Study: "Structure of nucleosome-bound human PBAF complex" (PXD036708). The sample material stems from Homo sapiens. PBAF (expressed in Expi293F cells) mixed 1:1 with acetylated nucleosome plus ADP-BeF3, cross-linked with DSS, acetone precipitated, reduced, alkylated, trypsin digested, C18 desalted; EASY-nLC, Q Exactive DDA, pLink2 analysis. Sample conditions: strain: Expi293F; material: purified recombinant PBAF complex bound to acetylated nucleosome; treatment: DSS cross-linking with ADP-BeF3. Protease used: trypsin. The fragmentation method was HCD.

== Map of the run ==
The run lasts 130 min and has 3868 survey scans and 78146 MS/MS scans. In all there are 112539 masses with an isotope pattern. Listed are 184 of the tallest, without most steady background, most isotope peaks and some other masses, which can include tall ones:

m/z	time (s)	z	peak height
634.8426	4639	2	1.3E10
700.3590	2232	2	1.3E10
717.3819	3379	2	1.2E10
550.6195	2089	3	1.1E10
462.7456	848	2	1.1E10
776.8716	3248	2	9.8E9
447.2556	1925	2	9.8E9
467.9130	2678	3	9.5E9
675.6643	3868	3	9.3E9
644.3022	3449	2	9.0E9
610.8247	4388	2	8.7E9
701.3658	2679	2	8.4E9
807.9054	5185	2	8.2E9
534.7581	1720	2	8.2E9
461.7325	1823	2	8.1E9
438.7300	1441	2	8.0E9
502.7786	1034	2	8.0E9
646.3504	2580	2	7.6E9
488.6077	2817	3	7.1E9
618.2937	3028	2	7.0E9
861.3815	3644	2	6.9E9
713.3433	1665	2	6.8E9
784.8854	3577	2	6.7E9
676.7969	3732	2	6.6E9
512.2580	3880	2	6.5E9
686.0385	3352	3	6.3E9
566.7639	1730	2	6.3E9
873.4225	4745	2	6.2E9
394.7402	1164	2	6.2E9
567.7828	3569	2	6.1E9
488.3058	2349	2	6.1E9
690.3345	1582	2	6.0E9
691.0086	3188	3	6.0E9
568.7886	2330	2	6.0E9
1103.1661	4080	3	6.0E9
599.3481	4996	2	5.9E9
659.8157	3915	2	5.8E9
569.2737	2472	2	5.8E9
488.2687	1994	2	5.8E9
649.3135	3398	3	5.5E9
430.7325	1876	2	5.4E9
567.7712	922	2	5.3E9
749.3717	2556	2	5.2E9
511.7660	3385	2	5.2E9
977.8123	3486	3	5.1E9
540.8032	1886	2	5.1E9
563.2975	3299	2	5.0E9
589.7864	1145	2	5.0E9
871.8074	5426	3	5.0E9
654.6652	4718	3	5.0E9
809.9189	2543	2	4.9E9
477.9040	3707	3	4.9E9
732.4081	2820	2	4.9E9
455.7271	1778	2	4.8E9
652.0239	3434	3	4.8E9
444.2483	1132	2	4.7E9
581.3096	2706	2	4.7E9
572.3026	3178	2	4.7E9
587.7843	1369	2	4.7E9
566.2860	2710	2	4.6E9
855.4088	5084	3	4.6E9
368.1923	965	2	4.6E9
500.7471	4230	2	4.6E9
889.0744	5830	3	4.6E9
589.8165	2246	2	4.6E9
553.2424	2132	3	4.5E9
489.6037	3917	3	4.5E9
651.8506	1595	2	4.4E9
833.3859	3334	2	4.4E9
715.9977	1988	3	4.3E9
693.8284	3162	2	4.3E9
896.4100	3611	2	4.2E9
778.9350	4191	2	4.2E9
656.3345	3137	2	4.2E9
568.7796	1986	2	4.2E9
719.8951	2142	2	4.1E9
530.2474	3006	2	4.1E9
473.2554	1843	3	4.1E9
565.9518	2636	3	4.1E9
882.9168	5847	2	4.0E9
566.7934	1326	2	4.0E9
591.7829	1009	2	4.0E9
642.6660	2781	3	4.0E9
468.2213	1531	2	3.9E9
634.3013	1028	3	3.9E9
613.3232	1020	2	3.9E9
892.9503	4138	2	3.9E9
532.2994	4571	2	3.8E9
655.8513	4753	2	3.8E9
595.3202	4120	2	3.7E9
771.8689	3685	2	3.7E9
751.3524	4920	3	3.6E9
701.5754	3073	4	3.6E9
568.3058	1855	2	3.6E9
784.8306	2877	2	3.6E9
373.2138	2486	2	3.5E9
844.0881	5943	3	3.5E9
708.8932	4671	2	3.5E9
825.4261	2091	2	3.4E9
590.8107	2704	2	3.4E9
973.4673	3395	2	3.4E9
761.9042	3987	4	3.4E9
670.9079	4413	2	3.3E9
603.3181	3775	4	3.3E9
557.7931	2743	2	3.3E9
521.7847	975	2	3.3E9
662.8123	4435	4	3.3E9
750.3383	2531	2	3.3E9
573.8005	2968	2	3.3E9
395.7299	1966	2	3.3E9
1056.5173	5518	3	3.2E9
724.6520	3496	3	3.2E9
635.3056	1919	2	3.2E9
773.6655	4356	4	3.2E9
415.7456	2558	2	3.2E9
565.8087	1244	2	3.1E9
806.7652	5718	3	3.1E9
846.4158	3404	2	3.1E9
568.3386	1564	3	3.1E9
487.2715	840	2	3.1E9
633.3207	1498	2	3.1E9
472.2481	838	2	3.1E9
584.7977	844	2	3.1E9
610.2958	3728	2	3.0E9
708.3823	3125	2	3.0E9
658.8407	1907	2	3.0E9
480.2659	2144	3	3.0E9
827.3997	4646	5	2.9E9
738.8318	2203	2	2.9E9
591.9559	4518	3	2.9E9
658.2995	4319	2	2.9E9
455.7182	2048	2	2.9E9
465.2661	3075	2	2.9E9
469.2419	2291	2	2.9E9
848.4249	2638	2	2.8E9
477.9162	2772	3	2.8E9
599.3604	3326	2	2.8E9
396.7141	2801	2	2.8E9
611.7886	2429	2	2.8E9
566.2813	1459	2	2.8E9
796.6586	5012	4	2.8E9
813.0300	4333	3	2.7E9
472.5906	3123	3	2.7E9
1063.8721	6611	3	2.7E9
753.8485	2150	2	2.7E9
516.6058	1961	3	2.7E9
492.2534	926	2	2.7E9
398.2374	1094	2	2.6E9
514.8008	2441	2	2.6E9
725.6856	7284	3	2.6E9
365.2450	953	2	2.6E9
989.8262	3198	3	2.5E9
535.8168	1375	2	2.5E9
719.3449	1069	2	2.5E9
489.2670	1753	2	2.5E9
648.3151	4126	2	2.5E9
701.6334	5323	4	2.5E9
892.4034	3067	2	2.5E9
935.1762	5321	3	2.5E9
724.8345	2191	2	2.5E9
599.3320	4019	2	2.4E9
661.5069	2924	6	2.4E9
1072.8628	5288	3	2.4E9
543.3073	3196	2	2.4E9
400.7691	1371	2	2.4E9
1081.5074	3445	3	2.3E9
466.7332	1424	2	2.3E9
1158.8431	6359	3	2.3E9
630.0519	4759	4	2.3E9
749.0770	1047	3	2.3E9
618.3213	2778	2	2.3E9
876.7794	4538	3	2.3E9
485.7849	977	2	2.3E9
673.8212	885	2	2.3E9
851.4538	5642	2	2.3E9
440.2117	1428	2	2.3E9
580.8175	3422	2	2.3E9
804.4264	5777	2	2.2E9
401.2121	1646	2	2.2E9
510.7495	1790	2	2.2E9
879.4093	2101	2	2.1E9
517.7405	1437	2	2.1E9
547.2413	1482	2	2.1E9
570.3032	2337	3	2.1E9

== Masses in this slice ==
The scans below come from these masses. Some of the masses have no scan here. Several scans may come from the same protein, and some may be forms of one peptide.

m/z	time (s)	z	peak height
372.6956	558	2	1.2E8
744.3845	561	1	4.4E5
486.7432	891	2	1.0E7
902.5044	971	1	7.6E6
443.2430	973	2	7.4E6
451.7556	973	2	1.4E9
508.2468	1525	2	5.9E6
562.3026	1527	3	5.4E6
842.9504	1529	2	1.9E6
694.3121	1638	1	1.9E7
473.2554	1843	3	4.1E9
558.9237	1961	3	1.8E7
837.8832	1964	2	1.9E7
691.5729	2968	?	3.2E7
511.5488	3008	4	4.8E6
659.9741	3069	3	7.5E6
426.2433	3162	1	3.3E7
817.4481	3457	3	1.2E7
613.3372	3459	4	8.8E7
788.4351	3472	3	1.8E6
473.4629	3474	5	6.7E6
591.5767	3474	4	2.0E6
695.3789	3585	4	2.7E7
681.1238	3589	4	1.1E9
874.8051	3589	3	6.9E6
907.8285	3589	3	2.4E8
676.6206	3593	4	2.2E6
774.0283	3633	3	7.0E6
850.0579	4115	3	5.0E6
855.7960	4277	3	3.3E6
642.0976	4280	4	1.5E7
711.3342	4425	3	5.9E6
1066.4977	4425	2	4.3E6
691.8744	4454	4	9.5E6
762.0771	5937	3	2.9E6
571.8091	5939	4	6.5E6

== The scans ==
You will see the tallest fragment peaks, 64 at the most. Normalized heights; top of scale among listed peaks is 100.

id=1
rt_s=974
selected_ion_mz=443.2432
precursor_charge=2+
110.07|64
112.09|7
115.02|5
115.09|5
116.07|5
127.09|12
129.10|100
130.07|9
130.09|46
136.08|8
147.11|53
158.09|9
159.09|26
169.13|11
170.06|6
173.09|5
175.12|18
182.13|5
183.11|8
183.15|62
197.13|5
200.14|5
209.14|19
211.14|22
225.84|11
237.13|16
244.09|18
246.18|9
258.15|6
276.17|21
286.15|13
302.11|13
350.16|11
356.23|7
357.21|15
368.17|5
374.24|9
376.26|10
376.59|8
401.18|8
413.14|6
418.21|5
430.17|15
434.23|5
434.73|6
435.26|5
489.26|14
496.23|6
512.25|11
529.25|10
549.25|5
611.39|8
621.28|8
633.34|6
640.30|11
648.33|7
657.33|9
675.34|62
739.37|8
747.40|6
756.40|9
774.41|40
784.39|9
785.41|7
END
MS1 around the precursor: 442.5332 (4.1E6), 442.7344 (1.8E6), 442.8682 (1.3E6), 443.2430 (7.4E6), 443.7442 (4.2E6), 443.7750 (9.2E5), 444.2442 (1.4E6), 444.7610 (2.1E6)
Sequence: no peptide assigned

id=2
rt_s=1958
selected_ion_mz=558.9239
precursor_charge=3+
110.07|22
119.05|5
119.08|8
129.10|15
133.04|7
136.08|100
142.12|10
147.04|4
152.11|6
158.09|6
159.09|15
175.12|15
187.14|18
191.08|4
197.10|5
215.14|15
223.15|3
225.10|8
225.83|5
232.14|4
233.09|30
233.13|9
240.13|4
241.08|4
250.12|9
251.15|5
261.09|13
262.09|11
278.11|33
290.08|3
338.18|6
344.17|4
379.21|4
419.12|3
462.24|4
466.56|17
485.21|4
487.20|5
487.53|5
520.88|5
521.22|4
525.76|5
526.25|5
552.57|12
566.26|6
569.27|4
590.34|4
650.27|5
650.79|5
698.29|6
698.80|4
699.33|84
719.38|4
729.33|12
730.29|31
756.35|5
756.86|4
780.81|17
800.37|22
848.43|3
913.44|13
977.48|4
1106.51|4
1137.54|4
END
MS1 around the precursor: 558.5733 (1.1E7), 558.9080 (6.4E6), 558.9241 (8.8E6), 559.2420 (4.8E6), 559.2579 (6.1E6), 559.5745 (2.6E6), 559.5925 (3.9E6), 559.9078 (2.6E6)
Sequence: YNPYSHLAYNNYR (99%)
Assignments: imm(H) (110.07), imm(Y) (136.08), y1-NH3 (158.09), y1 (175.12), internal SH-CO (197.10), internal HL-CO (223.15), internal SH (225.10), a2 (250.12), internal HL (251.15), b2-NH3 (261.09), b2 (278.11), y2 (338.18), y11^3 (466.56), internal PYSH (485.21), y8^2 (525.76), y4 (566.26), y9^2 (569.27), y11^2 (699.33), y5 (729.33), y12^2 (756.35), y6 (800.37), y7 (913.44), y9 (1137.54)

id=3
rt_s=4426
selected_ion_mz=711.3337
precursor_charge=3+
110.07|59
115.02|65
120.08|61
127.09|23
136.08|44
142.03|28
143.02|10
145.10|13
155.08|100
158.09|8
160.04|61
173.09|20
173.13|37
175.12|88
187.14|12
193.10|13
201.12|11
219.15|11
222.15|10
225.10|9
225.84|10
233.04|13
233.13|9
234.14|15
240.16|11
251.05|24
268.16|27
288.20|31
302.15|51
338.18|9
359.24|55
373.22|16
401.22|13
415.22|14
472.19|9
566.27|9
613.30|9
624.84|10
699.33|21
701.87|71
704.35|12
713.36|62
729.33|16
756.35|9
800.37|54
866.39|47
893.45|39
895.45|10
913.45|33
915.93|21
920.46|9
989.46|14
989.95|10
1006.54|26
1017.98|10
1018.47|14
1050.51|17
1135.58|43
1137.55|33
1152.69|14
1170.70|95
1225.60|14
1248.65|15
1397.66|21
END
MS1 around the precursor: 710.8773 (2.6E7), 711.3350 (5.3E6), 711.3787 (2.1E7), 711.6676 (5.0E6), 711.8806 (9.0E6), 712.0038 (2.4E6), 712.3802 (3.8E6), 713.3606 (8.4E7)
Against scan 2, this peptide measures about 457.23 Da heavier. The peaks in common include scan 2's y2, y4, y5, y6, y7, y9, y11^2 and y12^2.
Sequence: PGFVGYNPYSHLAYNNYR (99%)
Assignments: imm(H) (110.07), imm(F) (120.08), a2 (127.09), imm(Y) (136.08), b2 (155.08), y1-NH3 (158.09), y1 (175.12), internal SH (225.10), b3 (302.15), y2 (338.18), a4 (373.22), b4 (401.22), y4 (566.27), y11^2 (699.33), y5 (729.33), y12^2 (756.35), y6 (800.37), y14^2 (866.39), y7 (913.45), y15^2 (915.93), y16^2 (989.46), y17^2 (1017.98), y17^2 M+1 (1018.47), y8 (1050.51), y9 (1137.55), y11 (1397.66)

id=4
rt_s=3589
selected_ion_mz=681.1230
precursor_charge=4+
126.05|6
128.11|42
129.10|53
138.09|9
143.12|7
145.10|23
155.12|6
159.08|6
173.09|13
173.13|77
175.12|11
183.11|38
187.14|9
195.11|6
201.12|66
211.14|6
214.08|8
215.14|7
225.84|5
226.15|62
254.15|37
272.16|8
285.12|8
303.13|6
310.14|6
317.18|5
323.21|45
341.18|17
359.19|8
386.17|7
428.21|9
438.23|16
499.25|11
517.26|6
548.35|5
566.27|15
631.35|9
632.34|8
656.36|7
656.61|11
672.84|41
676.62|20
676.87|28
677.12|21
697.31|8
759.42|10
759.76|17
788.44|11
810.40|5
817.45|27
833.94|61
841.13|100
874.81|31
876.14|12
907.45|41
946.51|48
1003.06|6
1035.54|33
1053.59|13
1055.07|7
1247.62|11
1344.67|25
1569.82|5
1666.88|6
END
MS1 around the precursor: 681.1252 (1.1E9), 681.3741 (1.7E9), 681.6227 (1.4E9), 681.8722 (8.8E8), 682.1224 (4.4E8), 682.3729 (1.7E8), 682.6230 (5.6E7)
Sequence: VTASSGITIPKPPKPPDKPLMPYMR (99%)
Assignments: internal TA-CO (145.10), internal AS (159.08), internal TA (173.09), a2 (173.13), y1 (175.12), b2-H2O (183.11), internal IT-CO (187.14), internal PP (195.11), b2 (201.12), internal IP (211.14), internal IT (215.14), internal PK (226.15), b3-H2O (254.15), b3 (272.16), internal ASSG (303.13), internal PPD (310.14), internal PKP (323.21), b4-H2O (341.18), b4 (359.19), b5-H2O (428.21), internal KPPD (438.23), internal PKPPK (548.35), y4 (566.27), y16^3 (631.35), internal PPKPPD (632.34), y11^2 (672.84), parent-H2O^4 (676.62), parent-NH3^4 (676.87), parent-NH3^4 M+1 (677.12), y5 (697.31), y20^3 (759.42), y20^3 M+1 (759.76), y21^3 (788.44), y6 (810.40), y22^3 (817.45), y14^2 (833.94), y23^3 (841.13), y24^3 (874.81), y7 (907.45), y16^2 (946.51), y17^2 (1003.06), y8 (1035.54), y18^2 (1053.59), y10 (1247.62), y11 (1344.67), y13 (1569.82), y14 (1666.88)

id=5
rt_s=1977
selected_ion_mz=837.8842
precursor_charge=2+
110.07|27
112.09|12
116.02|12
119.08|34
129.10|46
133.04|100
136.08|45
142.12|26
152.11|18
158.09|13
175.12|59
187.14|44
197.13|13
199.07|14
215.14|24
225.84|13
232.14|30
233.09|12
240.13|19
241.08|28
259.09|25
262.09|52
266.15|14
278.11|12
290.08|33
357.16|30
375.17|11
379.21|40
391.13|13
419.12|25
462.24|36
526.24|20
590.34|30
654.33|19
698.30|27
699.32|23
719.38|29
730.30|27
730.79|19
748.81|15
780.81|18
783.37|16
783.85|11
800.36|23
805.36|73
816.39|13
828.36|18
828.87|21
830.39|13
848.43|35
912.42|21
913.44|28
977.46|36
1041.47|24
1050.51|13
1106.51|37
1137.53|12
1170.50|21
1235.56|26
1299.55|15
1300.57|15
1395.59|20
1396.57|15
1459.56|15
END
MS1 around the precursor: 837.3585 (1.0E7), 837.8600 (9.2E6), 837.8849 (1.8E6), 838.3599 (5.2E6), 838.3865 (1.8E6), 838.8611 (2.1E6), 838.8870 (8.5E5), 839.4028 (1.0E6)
Same neutral mass as scan 2, at another charge and at about the same time. Recurring here: that scan's b2, y1, y6, y7, y9 and y11^2.
Sequence: YNPYSHLAYNNYR (99%)
Assignments: imm(H) (110.07), imm(R-NH3) (112.09), imm(Y) (136.08), y1-NH3 (158.09), y1 (175.12), b2 (278.11), b3-H2O (357.16), b3 (375.17), y11^2 (699.32), y6 (800.36), parent-H2O^2 (828.87), y7 (913.44), y8 (1050.51), y9 (1137.53)

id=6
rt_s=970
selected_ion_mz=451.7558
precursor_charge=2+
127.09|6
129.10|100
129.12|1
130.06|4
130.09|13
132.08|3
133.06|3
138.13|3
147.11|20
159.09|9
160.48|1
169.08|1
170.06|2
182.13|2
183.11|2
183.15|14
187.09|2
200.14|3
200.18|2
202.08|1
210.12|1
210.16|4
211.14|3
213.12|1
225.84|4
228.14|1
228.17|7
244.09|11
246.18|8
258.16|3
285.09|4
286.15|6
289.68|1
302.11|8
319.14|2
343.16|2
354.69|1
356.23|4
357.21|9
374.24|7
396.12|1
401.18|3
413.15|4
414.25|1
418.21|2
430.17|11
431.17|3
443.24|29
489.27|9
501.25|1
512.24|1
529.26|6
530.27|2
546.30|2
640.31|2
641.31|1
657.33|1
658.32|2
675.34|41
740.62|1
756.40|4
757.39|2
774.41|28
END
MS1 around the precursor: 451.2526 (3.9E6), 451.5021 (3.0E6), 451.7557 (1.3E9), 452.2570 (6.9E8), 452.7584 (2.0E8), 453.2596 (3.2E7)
Sequence: KVWDQVK (99%)
Assignments: y1-H2O (129.10), y1-NH3 (130.09), y1 (147.11), imm(W) (159.09), a2 (200.18), b2-H2O (210.16), b2-NH3 (211.14), b2 (228.17), internal DQ (244.09), y2 (246.18), internal VW-CO (258.16), internal VW (286.15), internal WD (302.11), internal DQV (343.16), y3-H2O (356.23), y3-NH3 (357.21), y3 (374.24), internal VWD (401.18), b3 (414.25), internal WDQ (430.17), parent-NH3^2 (443.24), y4 (489.27), b5 (657.33), y5-NH3 (658.32), y5 (675.34), b6 (756.40), y6-NH3 (757.39), y6 (774.41)

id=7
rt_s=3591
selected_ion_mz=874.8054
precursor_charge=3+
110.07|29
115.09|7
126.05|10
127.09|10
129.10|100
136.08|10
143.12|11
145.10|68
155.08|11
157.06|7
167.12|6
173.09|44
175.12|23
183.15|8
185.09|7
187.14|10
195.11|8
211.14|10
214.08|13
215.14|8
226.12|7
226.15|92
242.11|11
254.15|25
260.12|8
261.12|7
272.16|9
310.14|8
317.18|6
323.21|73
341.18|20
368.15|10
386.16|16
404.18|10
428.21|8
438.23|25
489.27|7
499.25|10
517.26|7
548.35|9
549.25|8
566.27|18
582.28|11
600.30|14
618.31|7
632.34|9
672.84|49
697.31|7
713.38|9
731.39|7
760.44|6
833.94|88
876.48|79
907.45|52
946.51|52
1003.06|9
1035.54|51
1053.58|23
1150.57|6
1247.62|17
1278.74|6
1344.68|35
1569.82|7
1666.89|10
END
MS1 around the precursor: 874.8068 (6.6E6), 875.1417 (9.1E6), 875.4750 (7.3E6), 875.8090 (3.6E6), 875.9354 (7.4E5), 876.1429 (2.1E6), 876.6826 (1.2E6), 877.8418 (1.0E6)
Relative to scan 4, the neutral mass is about 99.07 Da lighter. The two peak together, so the shorter may have broken off the longer in the ion source. Recurring here: scan 4's y10, y11, y11^2, y13, y14, y14^2, y16^2 and y17^2. Moved by the same mass: scan 4's b3 to 173.09 (b2 here), b4 to 260.12 (b3 here).
Sequence: TASSGITIPKPPKPPDKPLMPYMR (99%)
Assignments: imm(Y) (136.08), a2 (145.10), b2-H2O (155.08), internal PP-CO (167.12), b2 (173.09), y1 (175.12), internal IP-CO (183.15), internal IT-CO (187.14), internal PP (195.11), internal IP (211.14), internal IT (215.14), internal PK (226.15), b3-H2O (242.11), internal GIT-H2O (254.15), b3 (260.12), internal PY (261.12), internal GIT (272.16), internal PPD (310.14), internal PKP (323.21), internal PDK (341.18), b5-H2O (386.16), b5 (404.18), internal KPPD (438.23), a6 (489.27), b6-H2O (499.25), b6 (517.26), internal PKPPK (548.35), y4-NH3 (549.25), y4 (566.27), b7-H2O (600.30), b7 (618.31), internal PPKPPD (632.34), y11^2 (672.84), y5 (697.31), b8-H2O (713.38), b8 (731.39), y14^2 (833.94), y7 (907.45), y16^2 (946.51), y17^2 (1003.06), y8 (1035.54), b11 (1053.58), y9 (1150.57), y10 (1247.62), b13 (1278.74), y11 (1344.68), y13 (1569.82), y14 (1666.89)

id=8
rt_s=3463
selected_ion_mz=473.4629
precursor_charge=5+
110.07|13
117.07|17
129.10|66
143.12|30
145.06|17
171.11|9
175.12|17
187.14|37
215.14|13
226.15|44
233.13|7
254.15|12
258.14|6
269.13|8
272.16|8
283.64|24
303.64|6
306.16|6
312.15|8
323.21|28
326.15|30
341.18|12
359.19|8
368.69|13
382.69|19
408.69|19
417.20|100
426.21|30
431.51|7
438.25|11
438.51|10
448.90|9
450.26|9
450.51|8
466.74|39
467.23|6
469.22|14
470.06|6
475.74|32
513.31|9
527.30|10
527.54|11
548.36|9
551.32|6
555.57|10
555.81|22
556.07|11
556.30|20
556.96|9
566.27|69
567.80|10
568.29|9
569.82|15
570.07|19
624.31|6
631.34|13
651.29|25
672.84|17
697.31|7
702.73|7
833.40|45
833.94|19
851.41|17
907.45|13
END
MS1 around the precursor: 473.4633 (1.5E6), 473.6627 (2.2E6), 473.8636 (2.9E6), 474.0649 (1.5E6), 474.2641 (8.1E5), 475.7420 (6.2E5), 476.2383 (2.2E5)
Compared with scan 7, this peptide measures about 259.12 Da lighter. Shared peaks include scan 7's y1, y4, y5, y7, y11^2 and y14^2. Shifted by that mass: scan 7's b5 to 145.06 (b2 here), b6 to 258.14 (b3 here), b7 to 359.19 (b4 here).
Sequence: SGITIPKPPKPPDKPLMPYMR (99%)
Assignments: a2 (117.07), b2 (145.06), y1 (175.12), internal GIT-H2O (254.15), b3 (258.14), internal GIT (272.16), y4^2 (283.64), y2 (306.16), internal PKP (323.21), b4-H2O (341.18), b4 (359.19), y11^3 (448.90), y3 (469.22), parent-NH3^5 (470.06), internal PKPPK (548.36), b6-H2O (551.32), y14^3 (556.30), y4 (566.27), y10^2 (624.31), y16^3 (631.34), y11^2 (672.84), y5 (697.31), y18^3 (702.73), y14^2 (833.94), y7 (907.45)

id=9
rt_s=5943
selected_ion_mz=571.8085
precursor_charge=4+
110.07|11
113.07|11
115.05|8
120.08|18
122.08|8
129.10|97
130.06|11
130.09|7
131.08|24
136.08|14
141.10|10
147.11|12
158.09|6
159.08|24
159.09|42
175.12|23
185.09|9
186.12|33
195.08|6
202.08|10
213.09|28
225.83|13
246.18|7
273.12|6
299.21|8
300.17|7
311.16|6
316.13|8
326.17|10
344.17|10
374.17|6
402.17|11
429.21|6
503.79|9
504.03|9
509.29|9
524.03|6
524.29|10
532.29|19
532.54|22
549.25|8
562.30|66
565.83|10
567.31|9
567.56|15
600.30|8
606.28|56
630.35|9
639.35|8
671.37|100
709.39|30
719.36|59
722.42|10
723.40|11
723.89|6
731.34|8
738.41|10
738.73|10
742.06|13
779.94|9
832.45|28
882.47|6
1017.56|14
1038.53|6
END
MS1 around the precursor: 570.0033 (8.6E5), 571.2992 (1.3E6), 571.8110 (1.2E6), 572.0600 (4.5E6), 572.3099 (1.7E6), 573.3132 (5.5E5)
Sequence: ASNPDLKLWEIGKIIGGMWR (99%)
Assignments: internal GG (115.05), a2 (131.08), y1-NH3 (158.09), b2 (159.08), imm(W) (159.09), y1 (175.12), internal PD-CO (185.09), internal GK (186.12), internal SN (202.08), internal PD (213.09), b3 (273.12), internal IGK (299.21), internal LW (300.17), internal WE (316.13), internal PDL (326.17), y2-NH3 (344.17), internal LWE (429.21), y17^4 (503.79), y9^2 (509.29), y18^4 (532.29), y18^4 M+1 (532.54), y10^2 (565.83), parent-H2O^4 (567.31), parent-NH3^4 (567.56), y5 (606.28), y11^2 (630.35), y17^3 (671.37), y18^3 (709.39), y6 (719.36), y13^2 (779.94), y7 (832.45), y9 (1017.56)

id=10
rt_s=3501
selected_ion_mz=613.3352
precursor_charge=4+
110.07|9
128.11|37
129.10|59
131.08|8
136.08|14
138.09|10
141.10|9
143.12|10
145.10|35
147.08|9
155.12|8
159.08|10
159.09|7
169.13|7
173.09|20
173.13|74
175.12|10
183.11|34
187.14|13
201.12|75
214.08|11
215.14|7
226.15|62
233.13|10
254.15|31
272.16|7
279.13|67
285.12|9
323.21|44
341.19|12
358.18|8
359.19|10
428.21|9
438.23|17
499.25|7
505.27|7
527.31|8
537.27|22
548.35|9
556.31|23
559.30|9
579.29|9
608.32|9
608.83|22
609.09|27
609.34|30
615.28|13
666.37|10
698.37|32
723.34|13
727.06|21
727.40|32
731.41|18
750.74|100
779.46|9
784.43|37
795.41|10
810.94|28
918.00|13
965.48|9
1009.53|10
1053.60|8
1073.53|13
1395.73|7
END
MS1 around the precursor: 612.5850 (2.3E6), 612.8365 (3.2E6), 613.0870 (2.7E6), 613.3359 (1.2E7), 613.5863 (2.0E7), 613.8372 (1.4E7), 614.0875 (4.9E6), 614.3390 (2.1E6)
Relative to scan 4, this peptide measures about 271.15 Da lighter. Shared peaks include scan 4's b2, b3 and b4. Shifted by that mass, divided by the ion's charge: scan 4's y11 to 1073.53 (y9 here), y11^2 to 537.27 (y9^2 here), y14 to 1395.73 (y12 here), y14^2 to 698.37 (y12^2 here), y16^2 to 810.94 (y14^2 here).
Sequence: VTASSGITIPKPPKPPDKPLM[Oxidation]PY (90%)
Assignments: internal AS-CO (131.08), imm(Y) (136.08), internal TA-CO (145.10), internal AS (159.08), internal TA (173.09), a2 (173.13), b2-H2O (183.11), internal IT-CO (187.14), b2 (201.12), internal IT (215.14), internal PK (226.15), b3-H2O (254.15), b3 (272.16), y2 (279.13), internal PKP (323.21), b4-H2O (341.19), internal PLM[Oxidation] (358.18), b4 (359.19), b5-H2O (428.21), internal KPPD (438.23), y9-CH4SO^2 (505.27), y9^2 (537.27), internal PKPPK (548.35), parent-H2O^4 (608.83), parent-NH3^4 (609.09), parent-NH3^4 M+1 (609.34), y12-CH4SO^2 (666.37), y12^2 (698.37), y20^3 (727.06), y20^3 M+1 (727.40), y21^3 (750.74), y22^3 (784.43), y14^2 (810.94), y16^2 (918.00), y9-CH4SO (1009.53), y9 (1073.53), y12 (1395.73)

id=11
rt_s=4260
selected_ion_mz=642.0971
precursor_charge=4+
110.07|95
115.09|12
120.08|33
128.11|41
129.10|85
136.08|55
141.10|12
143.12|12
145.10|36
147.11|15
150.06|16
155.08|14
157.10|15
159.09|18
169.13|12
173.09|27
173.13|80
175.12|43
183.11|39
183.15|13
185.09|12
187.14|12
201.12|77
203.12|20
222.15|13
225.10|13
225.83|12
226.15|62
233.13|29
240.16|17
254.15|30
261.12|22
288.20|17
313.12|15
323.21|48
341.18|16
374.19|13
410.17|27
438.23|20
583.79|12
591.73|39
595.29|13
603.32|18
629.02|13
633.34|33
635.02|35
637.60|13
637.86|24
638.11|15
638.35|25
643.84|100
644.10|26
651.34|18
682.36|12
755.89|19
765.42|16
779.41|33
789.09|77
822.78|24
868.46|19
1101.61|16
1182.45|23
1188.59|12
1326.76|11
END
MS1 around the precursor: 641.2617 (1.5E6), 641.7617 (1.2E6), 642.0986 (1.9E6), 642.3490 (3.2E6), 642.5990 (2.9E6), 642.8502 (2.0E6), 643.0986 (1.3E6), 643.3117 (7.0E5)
Compared with scan 4, this peptide measures about 156.10 Da lighter. The peaks in common include scan 4's b2. Moved by the same mass, divided by the ion's charge: that scan's y4 to 410.17 (y3 here), y11 to 1188.59 (y10 here), y14^2 to 755.89 (y13^2 here), y16^2 to 868.46 (y15^2 here), y22^3 to 765.42 (y21^3 here).
Sequence: VTASSGITIPKPPKPPDKPLMPYM (90%)
Assignments: imm(Y) (136.08), y1 (150.06), a2 (173.13), b2-H2O (183.11), b2 (201.12), b3-H2O (254.15), y2 (313.12), internal PKP (323.21), b4-H2O (341.18), y3 (410.17), internal KPPD (438.23), parent-H2O^4 (637.60), y13^2 (755.89), y21^3 (765.42), y22^3 (789.09), y23^3 (822.78), y15^2 (868.46), y10 (1188.59)

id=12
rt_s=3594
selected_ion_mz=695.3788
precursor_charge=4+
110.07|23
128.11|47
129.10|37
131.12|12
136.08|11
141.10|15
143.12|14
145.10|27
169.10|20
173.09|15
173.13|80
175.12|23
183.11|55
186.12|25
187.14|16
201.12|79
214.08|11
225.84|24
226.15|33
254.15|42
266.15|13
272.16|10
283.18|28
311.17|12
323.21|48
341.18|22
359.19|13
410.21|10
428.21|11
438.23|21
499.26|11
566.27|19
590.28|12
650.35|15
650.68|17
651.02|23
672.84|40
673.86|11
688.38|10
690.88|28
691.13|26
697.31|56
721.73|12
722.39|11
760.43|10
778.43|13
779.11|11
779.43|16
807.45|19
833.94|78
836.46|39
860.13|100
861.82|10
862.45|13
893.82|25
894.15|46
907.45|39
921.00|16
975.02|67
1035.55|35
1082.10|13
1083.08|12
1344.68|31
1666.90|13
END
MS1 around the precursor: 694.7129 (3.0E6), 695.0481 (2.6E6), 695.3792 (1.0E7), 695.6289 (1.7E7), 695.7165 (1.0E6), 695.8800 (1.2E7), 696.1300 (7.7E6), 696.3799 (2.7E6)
Compared with scan 4, the neutral mass is about 57.02 Da heavier. The peaks in common include scan 4's y4, y5, y7, y8, y11, y11^2, y14 and y14^2. Moved by the same mass, divided by the ion's charge: scan 4's y16^2 to 975.02, y16^3 to 650.35, y18^2 to 1082.10, y20^3 to 778.43, y21^3 to 807.45.
Sequence: VTASSGITIPK[Carbamidomethyl]PPKPPDKPLMPYMR (55%); VTASSGITIPKPPK[Carbamidomethyl]PPDKPLMPYMR (15%)
Positional isomers that this scan does not fully resolve.
Assignments for the leading candidate: imm(Y) (136.08), internal TA-CO (145.10), internal TA (173.09), a2 (173.13), y1 (175.12), b2-H2O (183.11), b2 (201.12), internal PK (226.15), b3-H2O (254.15), b3 (272.16), internal PK[Carbamidomethyl] (283.18), internal PPK (323.21), b4-H2O (341.18), b4 (359.19), b5-H2O (428.21), internal KPPD (438.23), y4 (566.27), y16^3 (650.35), y11^2 (672.84), parent-H2O^4 (690.88), parent-NH3^4 (691.13), y5 (697.31), y18^3 (721.73), y20^3 (778.43), y21^3 (807.45), y14^2 (833.94), y22^3 (836.46), y23^3 (860.13), y24^3 (893.82), y24^3 M+1 (894.15), y7 (907.45), y16^2 (975.02), y8 (1035.55), y18^2 (1082.10), y11 (1344.68), y14 (1666.90)

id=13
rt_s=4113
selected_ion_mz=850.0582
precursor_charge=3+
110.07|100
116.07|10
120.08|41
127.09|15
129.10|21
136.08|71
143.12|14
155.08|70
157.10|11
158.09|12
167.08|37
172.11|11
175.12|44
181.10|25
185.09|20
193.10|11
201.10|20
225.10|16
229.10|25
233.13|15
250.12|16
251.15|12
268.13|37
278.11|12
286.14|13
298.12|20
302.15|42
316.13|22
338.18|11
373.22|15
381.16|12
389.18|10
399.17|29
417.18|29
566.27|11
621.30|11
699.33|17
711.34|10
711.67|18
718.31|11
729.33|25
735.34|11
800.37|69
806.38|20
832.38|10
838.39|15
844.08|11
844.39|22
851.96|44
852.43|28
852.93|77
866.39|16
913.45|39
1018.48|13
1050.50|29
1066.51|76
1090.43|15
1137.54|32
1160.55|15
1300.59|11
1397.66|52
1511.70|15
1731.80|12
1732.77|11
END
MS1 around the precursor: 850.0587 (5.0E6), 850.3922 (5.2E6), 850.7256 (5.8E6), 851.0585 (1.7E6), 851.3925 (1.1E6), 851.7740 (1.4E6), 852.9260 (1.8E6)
Against scan 3, this peptide measures about 416.17 Da heavier. Shared peaks include scan 3's y5, y6, y7, y8, y9, y11, y11^2 and y14^2. Shifted by that mass: that scan's b3 to 718.31 (b7 here).
Sequence: MPSTPGFVGYNPYSHLAYNNYR (99%)
Assignments: imm(H) (110.07), imm(F) (120.08), internal PG-CO (127.09), internal VG-CO (129.10), imm(Y) (136.08), internal PG (155.08), internal VG (157.10), y1-NH3 (158.09), internal PS-H2O (167.08), y1 (175.12), internal PS (185.09), a2 (201.10), internal SH (225.10), b2 (229.10), internal YN-CO (250.12), internal HL (251.15), internal PST-H2O (268.13), internal YN (278.11), internal PST (286.14), b3-H2O (298.12), internal PGF (302.15), b3 (316.13), y2 (338.18), a4 (389.18), b4-H2O (399.17), b4 (417.18), y4 (566.27), internal PGFVGY (621.30), y11^2 (699.33), b7 (718.31), y5 (729.33), y6 (800.37), y21^3 (806.38), parent-NH3^3 (844.39), y14^2 (866.39), y7 (913.45), y8 (1050.50), y18^2 (1066.51), y9 (1137.54), y20^2 (1160.55), y10 (1300.59), y11 (1397.66), y12 (1511.70), y14 (1731.80)

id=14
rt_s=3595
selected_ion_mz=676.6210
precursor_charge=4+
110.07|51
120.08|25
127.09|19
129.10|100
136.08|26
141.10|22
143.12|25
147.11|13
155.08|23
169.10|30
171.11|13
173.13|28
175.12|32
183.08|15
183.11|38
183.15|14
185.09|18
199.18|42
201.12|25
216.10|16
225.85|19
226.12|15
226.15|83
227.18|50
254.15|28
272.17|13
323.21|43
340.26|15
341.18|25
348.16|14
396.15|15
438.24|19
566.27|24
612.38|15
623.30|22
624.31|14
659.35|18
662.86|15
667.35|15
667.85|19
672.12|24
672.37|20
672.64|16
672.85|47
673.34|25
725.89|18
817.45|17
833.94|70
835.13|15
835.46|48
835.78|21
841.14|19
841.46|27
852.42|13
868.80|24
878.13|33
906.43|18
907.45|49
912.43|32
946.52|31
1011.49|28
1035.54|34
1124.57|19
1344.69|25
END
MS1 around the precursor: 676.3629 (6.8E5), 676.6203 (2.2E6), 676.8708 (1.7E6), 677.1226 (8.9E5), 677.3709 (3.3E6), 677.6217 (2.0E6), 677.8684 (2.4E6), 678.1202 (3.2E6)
Sequence: not identified

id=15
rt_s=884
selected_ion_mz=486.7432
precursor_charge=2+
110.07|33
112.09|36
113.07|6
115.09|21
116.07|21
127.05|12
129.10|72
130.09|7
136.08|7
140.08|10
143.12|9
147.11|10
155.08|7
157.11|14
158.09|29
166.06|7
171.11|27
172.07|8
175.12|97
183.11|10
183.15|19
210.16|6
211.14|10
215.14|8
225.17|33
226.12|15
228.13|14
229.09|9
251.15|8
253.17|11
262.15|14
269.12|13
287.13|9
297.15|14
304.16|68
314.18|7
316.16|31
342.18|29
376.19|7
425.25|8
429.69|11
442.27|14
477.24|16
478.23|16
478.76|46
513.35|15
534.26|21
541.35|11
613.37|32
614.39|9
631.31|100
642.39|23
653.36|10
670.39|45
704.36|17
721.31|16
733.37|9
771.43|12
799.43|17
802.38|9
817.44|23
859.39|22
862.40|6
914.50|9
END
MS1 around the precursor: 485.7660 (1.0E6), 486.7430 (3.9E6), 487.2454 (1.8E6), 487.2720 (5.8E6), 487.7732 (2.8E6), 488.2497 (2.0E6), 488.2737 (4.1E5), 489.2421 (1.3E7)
Sequence: LGGNPGTNSR (99%)
Assignments: imm(R-NH3) (112.09), a2 (143.12), y1-H2O (157.11), y1-NH3 (158.09), b2 (171.11), y1 (175.12), b3 (228.13), internal GGN (229.09), y2 (262.15), internal GNP (269.12), a4 (314.18), y6^2 (316.16), b4 (342.18), y3 (376.19), y4 (477.24), parent-NH3^2 (478.23), y5 (534.26), y6 (631.31), y8 (802.38), y9 (859.39)
Further peaks fit a co-eluting peptide: RLATVEER/2 at m/z 487.27, with y2 (304.16), b4 (442.27), b5 (541.35), b6 (670.39), y6 (704.36), b7 (799.43), y7 (817.44)

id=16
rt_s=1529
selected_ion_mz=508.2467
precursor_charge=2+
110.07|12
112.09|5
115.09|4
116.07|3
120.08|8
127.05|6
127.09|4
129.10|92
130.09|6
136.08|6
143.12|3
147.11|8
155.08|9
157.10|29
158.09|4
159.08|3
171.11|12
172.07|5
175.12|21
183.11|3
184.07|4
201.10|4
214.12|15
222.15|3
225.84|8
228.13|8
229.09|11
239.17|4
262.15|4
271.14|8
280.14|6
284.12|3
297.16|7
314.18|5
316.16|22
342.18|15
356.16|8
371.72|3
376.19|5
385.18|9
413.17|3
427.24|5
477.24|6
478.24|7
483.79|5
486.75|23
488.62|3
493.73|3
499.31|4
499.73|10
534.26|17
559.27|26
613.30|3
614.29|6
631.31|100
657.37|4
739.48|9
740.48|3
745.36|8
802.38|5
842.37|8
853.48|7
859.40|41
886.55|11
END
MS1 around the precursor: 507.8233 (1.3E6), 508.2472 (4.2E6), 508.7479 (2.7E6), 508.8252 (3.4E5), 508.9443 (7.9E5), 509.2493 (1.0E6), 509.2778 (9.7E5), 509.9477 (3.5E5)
Relative to scan 15, this peptide measures about 43.01 Da heavier. Recurring here: that scan's y2, y3, y4, y5, y6, y6^2, y8 and y9. Shifted by that mass: scan 15's b2 to 214.12, b3 to 271.14, b4 to 385.18.
Sequence: [Carbamyl]-LGGNPGTNSR (90%)
Assignments: imm(R-NH3) (112.09), internal PG-CO (127.09), a1 (129.10), internal PG (155.08), b1 (157.10), y1-NH3 (158.09), internal GT (159.08), internal GN (172.07), y1 (175.12), b2 (214.12), internal GGN (229.09), y2 (262.15), b3 (271.14), y6^2 (316.16), y3 (376.19), b4 (385.18), y4 (477.24), parent-NH3^2 (499.73), y5 (534.26), y6-H2O (613.30), y6-NH3 (614.29), y6 (631.31), y7 (745.36), y8 (802.38), y9-NH3 (842.37), y9 (859.40)

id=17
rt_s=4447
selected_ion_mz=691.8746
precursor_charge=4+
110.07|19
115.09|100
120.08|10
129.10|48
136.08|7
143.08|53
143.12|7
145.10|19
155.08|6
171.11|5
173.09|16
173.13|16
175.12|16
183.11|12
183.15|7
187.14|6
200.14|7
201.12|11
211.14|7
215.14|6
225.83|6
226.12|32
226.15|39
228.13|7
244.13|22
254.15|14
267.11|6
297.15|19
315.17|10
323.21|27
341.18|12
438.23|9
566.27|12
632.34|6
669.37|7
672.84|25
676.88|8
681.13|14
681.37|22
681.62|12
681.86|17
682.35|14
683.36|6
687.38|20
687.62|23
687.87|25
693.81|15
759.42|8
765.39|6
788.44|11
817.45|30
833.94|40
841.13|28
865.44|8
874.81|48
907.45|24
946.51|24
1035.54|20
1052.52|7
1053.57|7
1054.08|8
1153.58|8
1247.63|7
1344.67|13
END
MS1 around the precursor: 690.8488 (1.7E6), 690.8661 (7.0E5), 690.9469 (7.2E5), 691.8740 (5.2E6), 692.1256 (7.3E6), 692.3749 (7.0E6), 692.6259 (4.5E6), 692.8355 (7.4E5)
Relative to scan 4, the neutral mass is about 43.01 Da heavier. The peaks in common include scan 4's y11, y11^2, y14^2, y16^2, y21^3, y22^3, y23^3 and y24^3. Shifted by that mass: that scan's b2 to 244.13, b3 to 315.17.
Sequence: [Carbamyl]-VTASSGITIPKPPKPPDKPLMPYMR (70%)
Assignments: a1 (115.09), imm(Y) (136.08), b1 (143.08), internal GI-CO (143.12), internal TA-CO (145.10), internal TA-H2O (155.08), internal GI (171.11), internal TA (173.09), y1 (175.12), internal IP-CO (183.15), internal IT-CO (187.14), internal IP (211.14), internal IT (215.14), b2-H2O (226.12), internal PK (226.15), b2 (244.13), b3-H2O (297.15), b3 (315.17), internal PKP (323.21), internal PDK (341.18), internal KPPD (438.23), y4 (566.27), internal PPKPPD (632.34), y11^2 (672.84), parent-H2O^4 (687.38), parent-NH3^4 (687.62), parent-NH3^4 M+1 (687.87), y21^3 (788.44), y22^3 (817.45), y14^2 (833.94), y23^3 (841.13), y24^3 (874.81), y7 (907.45), y16^2 (946.51), y8 (1035.54), y10 (1247.63), y11 (1344.67)

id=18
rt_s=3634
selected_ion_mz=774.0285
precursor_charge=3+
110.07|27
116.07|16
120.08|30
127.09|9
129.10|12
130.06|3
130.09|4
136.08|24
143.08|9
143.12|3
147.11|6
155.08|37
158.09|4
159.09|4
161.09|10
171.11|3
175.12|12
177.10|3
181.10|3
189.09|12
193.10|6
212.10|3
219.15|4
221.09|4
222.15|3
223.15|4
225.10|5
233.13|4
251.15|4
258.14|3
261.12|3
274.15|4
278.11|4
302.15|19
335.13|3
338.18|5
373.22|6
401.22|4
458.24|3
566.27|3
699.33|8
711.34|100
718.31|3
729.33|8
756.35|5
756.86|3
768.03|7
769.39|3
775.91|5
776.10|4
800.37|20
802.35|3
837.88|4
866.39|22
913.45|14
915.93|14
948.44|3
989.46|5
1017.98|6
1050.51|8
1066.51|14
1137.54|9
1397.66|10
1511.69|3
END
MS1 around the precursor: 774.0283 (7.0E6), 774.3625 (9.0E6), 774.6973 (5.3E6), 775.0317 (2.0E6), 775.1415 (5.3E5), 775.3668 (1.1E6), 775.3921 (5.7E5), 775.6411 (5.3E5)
Relative to scan 3, the neutral mass is about 188.08 Da heavier. The peaks in common include that scan's y9, y11, y11^2, y12^2, y14^2, y15^2, y16^2 and y17^2.
Sequence: STPGFVGYNPYSHLAYNNYR (99%)
Assignments: imm(H) (110.07), imm(F) (120.08), internal PG-CO (127.09), imm(Y) (136.08), internal PG (155.08), y1-NH3 (158.09), a2 (161.09), y1 (175.12), b2 (189.09), internal GY-CO (193.10), internal NP (212.10), internal GY (221.09), internal HL-CO (223.15), internal SH (225.10), internal PY-CO (233.13), internal HL (251.15), a3 (258.14), internal PY (261.12), internal YN (278.11), internal PGF (302.15), internal GYN (335.13), y2 (338.18), internal PGFV (401.22), internal PGFVG (458.24), y4 (566.27), y11^2 (699.33), y18^3 (711.34), y5 (729.33), y12^2 (756.35), parent-H2O^3 (768.03), y6 (800.37), y13^2 (837.88), y14^2 (866.39), y7 (913.45), y15^2 (915.93), y16^2 (989.46), y17^2 (1017.98), y8 (1050.51), y18^2 (1066.51), y9 (1137.54), y11 (1397.66), y12 (1511.69)

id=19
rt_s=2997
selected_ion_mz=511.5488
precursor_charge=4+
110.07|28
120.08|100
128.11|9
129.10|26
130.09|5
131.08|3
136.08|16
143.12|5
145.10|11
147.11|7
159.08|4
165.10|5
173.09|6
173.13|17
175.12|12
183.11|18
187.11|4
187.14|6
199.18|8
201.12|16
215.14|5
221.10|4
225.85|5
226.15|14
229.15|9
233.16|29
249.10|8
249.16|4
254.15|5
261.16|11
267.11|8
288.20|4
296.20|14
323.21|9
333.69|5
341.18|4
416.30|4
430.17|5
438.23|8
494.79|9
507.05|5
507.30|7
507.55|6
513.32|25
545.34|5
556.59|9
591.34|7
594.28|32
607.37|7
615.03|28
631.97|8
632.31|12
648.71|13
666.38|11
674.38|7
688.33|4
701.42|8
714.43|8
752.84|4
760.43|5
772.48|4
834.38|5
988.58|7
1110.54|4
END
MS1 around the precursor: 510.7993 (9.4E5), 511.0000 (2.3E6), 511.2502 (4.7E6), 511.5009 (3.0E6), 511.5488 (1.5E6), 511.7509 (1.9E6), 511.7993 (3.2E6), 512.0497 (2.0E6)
Relative to scan 11, this peptide measures about 522.19 Da lighter. Recurring here: scan 11's b2. Moved by the same mass, divided by the ion's charge: that scan's y13^2 to 494.79 (y9^2 here), y15^2 to 607.37 (y11^2 here), y21^3 to 591.34 (y17^3 here), y22^3 to 615.03 (y18^3 here), y23^3 to 648.71 (y19^3 here).
Sequence: VTASSGITIPKPPKPPDKPL (90%)
Assignments: a2 (173.13), b2-H2O (183.11), b2 (201.12), y2 (229.15), b3-H2O (254.15), internal PKP (323.21), y6^2 (333.69), b4-H2O (341.18), internal KPPD (438.23), y9^2 (494.79), parent-H2O^4 (507.05), parent-NH3^4 (507.30), parent-NH3^4 M+1 (507.55), y17^3 (591.34), y11^2 (607.37), y18^3 (615.03), y19^3 (648.71), y6 (666.38), y13^2 (714.43), y9 (988.58)

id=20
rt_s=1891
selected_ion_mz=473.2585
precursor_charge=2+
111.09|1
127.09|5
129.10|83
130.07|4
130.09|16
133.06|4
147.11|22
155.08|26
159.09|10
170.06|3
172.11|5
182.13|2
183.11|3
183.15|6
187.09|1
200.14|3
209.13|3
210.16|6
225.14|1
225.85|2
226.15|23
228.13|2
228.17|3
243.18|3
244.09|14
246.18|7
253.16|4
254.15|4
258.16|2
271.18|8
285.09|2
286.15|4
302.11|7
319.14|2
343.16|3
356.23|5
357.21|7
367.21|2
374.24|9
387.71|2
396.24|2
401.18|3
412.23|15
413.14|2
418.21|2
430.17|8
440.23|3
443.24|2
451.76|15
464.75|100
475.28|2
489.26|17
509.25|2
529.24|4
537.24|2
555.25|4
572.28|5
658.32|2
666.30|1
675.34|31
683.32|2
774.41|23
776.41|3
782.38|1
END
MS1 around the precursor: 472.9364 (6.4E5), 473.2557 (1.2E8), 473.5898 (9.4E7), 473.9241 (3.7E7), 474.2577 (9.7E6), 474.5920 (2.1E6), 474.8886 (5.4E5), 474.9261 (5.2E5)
Relative to scan 6, the neutral mass is about 43.01 Da heavier. Recurring here: scan 6's y1, y2, y3, y4, y5 and y6. Shifted by that mass: scan 6's b2 to 271.18.
Sequence: [Carbamyl]-KVWDQVK (90%)
Assignments: y1-H2O (129.10), y1-NH3 (130.09), y1 (147.11), imm(W) (159.09), b1 (172.11), internal QV-CO (200.14), internal QV (228.13), y2-H2O (228.17), a2 (243.18), internal DQ (244.09), y2 (246.18), b2-H2O (253.16), b2-NH3 (254.15), internal VW-CO (258.16), b2 (271.18), internal VW (286.15), internal WD (302.11), internal DQV (343.16), y3-H2O (356.23), y3-NH3 (357.21), y3 (374.24), y6^2 (387.71), internal VWD (401.18), internal WDQ (430.17), b3-NH3 (440.23), parent-NH3^2 (464.75), y4 (489.26), internal VWDQ (529.24), b4-NH3 (555.25), b4 (572.28), y5-NH3 (658.32), y5 (675.34), b5-NH3 (683.32), y6 (774.41), b6-NH3 (782.38)

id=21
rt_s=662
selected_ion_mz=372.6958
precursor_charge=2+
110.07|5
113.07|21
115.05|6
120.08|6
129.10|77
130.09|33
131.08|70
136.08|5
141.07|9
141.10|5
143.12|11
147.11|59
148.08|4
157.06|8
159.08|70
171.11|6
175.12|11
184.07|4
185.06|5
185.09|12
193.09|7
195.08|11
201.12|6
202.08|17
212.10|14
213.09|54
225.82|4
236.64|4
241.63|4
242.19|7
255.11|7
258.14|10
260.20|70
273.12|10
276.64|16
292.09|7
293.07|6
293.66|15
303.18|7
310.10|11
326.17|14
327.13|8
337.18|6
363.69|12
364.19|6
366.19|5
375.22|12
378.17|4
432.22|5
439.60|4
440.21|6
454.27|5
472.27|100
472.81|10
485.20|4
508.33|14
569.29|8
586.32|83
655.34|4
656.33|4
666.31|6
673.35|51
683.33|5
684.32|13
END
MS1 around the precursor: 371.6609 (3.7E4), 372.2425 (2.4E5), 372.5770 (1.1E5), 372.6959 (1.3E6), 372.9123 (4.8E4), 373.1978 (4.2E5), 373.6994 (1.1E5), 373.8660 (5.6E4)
Sequence: ASNPDLK (99%)
Assignments: y1-H2O (129.10), y1-NH3 (130.09), a2 (131.08), b2-H2O (141.07), y1 (147.11), b2 (159.08), internal SN-H2O (184.07), internal PD-CO (185.09), internal SN (202.08), internal NP (212.10), internal PD (213.09), y4^2 (236.64), y2-H2O (242.19), b3-H2O (255.11), y2 (260.20), b3 (273.12), y5^2 (293.66), internal PDL (326.17), internal NPD (327.13), y6^2 (337.18), parent-H2O^2 (363.69), parent-NH3^2 (364.19), y3 (375.22), internal NPDL (440.21), y4-H2O (454.27), y4 (472.27), b5 (485.20), y5-NH3 (569.29), y5 (586.32), y6-H2O (655.34), y6 (673.35)

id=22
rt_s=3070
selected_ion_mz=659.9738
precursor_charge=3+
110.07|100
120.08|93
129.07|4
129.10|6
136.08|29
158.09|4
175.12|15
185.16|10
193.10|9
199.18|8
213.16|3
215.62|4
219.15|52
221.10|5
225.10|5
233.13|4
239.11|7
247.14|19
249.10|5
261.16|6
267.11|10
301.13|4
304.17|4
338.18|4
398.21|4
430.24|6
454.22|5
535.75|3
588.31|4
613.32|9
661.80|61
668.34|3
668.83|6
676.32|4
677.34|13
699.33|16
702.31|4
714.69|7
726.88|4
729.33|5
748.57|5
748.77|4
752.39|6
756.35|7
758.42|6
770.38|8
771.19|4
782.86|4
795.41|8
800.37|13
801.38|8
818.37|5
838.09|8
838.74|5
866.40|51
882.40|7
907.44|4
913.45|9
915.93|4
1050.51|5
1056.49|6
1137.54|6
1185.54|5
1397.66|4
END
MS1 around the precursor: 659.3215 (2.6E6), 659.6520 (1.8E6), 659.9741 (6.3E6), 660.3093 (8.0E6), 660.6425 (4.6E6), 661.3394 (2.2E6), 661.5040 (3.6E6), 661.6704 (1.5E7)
Against scan 3, this peptide measures about 154.08 Da lighter. Shared peaks include scan 3's y7, y8, y9, y11, y11^2, y12^2, y14^2 and y15^2. Moved by the same mass: scan 3's b4 to 247.14 (b2 here).
Sequence: FVGYNPYSHLAYNNYR (99%)
Assignments: imm(H) (110.07), imm(F) (120.08), imm(Y) (136.08), y1-NH3 (158.09), y1 (175.12), a2 (219.15), internal SH (225.10), b2 (247.14), b3 (304.17), y2 (338.18), y11^2 (699.33), y5 (729.33), y12^2 (756.35), y6 (800.37), y14^2 (866.40), y7 (913.45), y15^2 (915.93), y8 (1050.51), y9 (1137.54), y11 (1397.66)

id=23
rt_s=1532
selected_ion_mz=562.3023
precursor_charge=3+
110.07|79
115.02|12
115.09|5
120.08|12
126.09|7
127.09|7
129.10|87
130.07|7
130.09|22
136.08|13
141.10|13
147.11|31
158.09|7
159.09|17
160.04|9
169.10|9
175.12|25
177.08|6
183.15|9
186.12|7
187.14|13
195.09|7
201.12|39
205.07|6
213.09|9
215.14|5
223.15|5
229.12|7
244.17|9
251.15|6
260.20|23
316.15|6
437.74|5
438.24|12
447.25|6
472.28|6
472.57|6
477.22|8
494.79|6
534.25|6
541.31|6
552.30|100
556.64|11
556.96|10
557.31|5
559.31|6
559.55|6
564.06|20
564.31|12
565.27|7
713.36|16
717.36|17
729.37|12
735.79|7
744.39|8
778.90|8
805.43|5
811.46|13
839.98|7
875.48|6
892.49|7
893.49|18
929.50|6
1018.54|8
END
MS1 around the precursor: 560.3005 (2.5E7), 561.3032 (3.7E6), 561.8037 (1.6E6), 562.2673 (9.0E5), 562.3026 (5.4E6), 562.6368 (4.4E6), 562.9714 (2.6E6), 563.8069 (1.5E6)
Against scan 21, the neutral mass is about 940.51 Da heavier. The peaks in common include that scan's y1, y2 and y4.
Sequence: KVWDQVK[Carbamidomethyl]ASNPDLK (85%)
Assignments: y1-H2O (129.10), y1-NH3 (130.09), y1 (147.11), imm(W) (159.09), y2 (260.20), y4 (472.28), b12^2 (713.36), y12^2 (729.37), y7 (744.39), y13^2 (778.90), y8 (929.50)

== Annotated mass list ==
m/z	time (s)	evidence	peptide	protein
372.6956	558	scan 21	ASNPDLK	SMARCE1
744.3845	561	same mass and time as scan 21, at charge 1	ASNPDLK	SMARCE1
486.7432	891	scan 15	LGGNPGTNSR	SMARCE1
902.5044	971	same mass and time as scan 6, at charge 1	KVWDQVK	SMARCE1
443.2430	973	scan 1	unlabelled	-
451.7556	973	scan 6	KVWDQVK	SMARCE1
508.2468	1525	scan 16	[Carbamyl]-LGGNPGTNSR	SMARCE1
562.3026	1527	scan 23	KVWDQVK[Carbamidomethyl]ASNPDLK	SMARCE1
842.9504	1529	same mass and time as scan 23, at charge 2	KVWDQVK[Carbamidomethyl]ASNPDLK	SMARCE1
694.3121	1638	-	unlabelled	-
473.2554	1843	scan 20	[Carbamyl]-KVWDQVK	SMARCE1
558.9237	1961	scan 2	YNPYSHLAYNNYR	SMARCE1
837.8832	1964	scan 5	YNPYSHLAYNNYR	SMARCE1
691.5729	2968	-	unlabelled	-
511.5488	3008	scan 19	VTASSGITIPKPPKPPDKPL	SMARCE1
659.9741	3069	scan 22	FVGYNPYSHLAYNNYR	SMARCE1
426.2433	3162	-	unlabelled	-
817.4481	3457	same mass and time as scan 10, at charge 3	VTASSGITIPKPPKPPDKPLM[Oxidation]PY	SMARCE1
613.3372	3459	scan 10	VTASSGITIPKPPKPPDKPLM[Oxidation]PY	SMARCE1
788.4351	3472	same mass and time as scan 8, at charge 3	SGITIPKPPKPPDKPLMPYMR	SMARCE1
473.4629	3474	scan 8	SGITIPKPPKPPDKPLMPYMR	SMARCE1
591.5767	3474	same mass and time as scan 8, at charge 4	SGITIPKPPKPPDKPLMPYMR	SMARCE1
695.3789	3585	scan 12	VTASSGITIPK[Carbamidomethyl]PPKPPDKPLMPYMR (uncertain)	SMARCE1, if the peptide is right
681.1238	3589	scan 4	VTASSGITIPKPPKPPDKPLMPYMR	SMARCE1
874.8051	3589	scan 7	TASSGITIPKPPKPPDKPLMPYMR	SMARCE1
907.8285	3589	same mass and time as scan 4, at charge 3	VTASSGITIPKPPKPPDKPLMPYMR	SMARCE1
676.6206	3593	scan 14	unlabelled	-
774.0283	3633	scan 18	STPGFVGYNPYSHLAYNNYR	SMARCE1
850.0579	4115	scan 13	MPSTPGFVGYNPYSHLAYNNYR	SMARCE1
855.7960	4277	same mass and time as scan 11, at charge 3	VTASSGITIPKPPKPPDKPLMPYM	SMARCE1
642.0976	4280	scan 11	VTASSGITIPKPPKPPDKPLMPYM	SMARCE1
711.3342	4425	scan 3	PGFVGYNPYSHLAYNNYR	SMARCE1
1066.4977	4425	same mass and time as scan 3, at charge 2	PGFVGYNPYSHLAYNNYR	SMARCE1
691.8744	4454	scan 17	[Carbamyl]-VTASSGITIPKPPKPPDKPLMPYMR (uncertain)	SMARCE1, if the peptide is right
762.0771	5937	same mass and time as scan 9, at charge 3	ASNPDLKLWEIGKIIGGMWR	SMARCE1
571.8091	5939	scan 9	ASNPDLKLWEIGKIIGGMWR	SMARCE1

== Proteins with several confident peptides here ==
- Scans 2, 3, 4, 5, 6, 7, 8, 9, 10, 11, 13, 15, 16, 18, 19, 20, 21, 22 and 23: 16 peptides of SWI/SNF-related matrix-associated actin-dependent regulator of chromatin subfamily E member 1 (SMARCE1, Q969G3). These scans cover residues 19-75 and 79-105 of its 411 residues. Scans 12 and 17 may belong here too.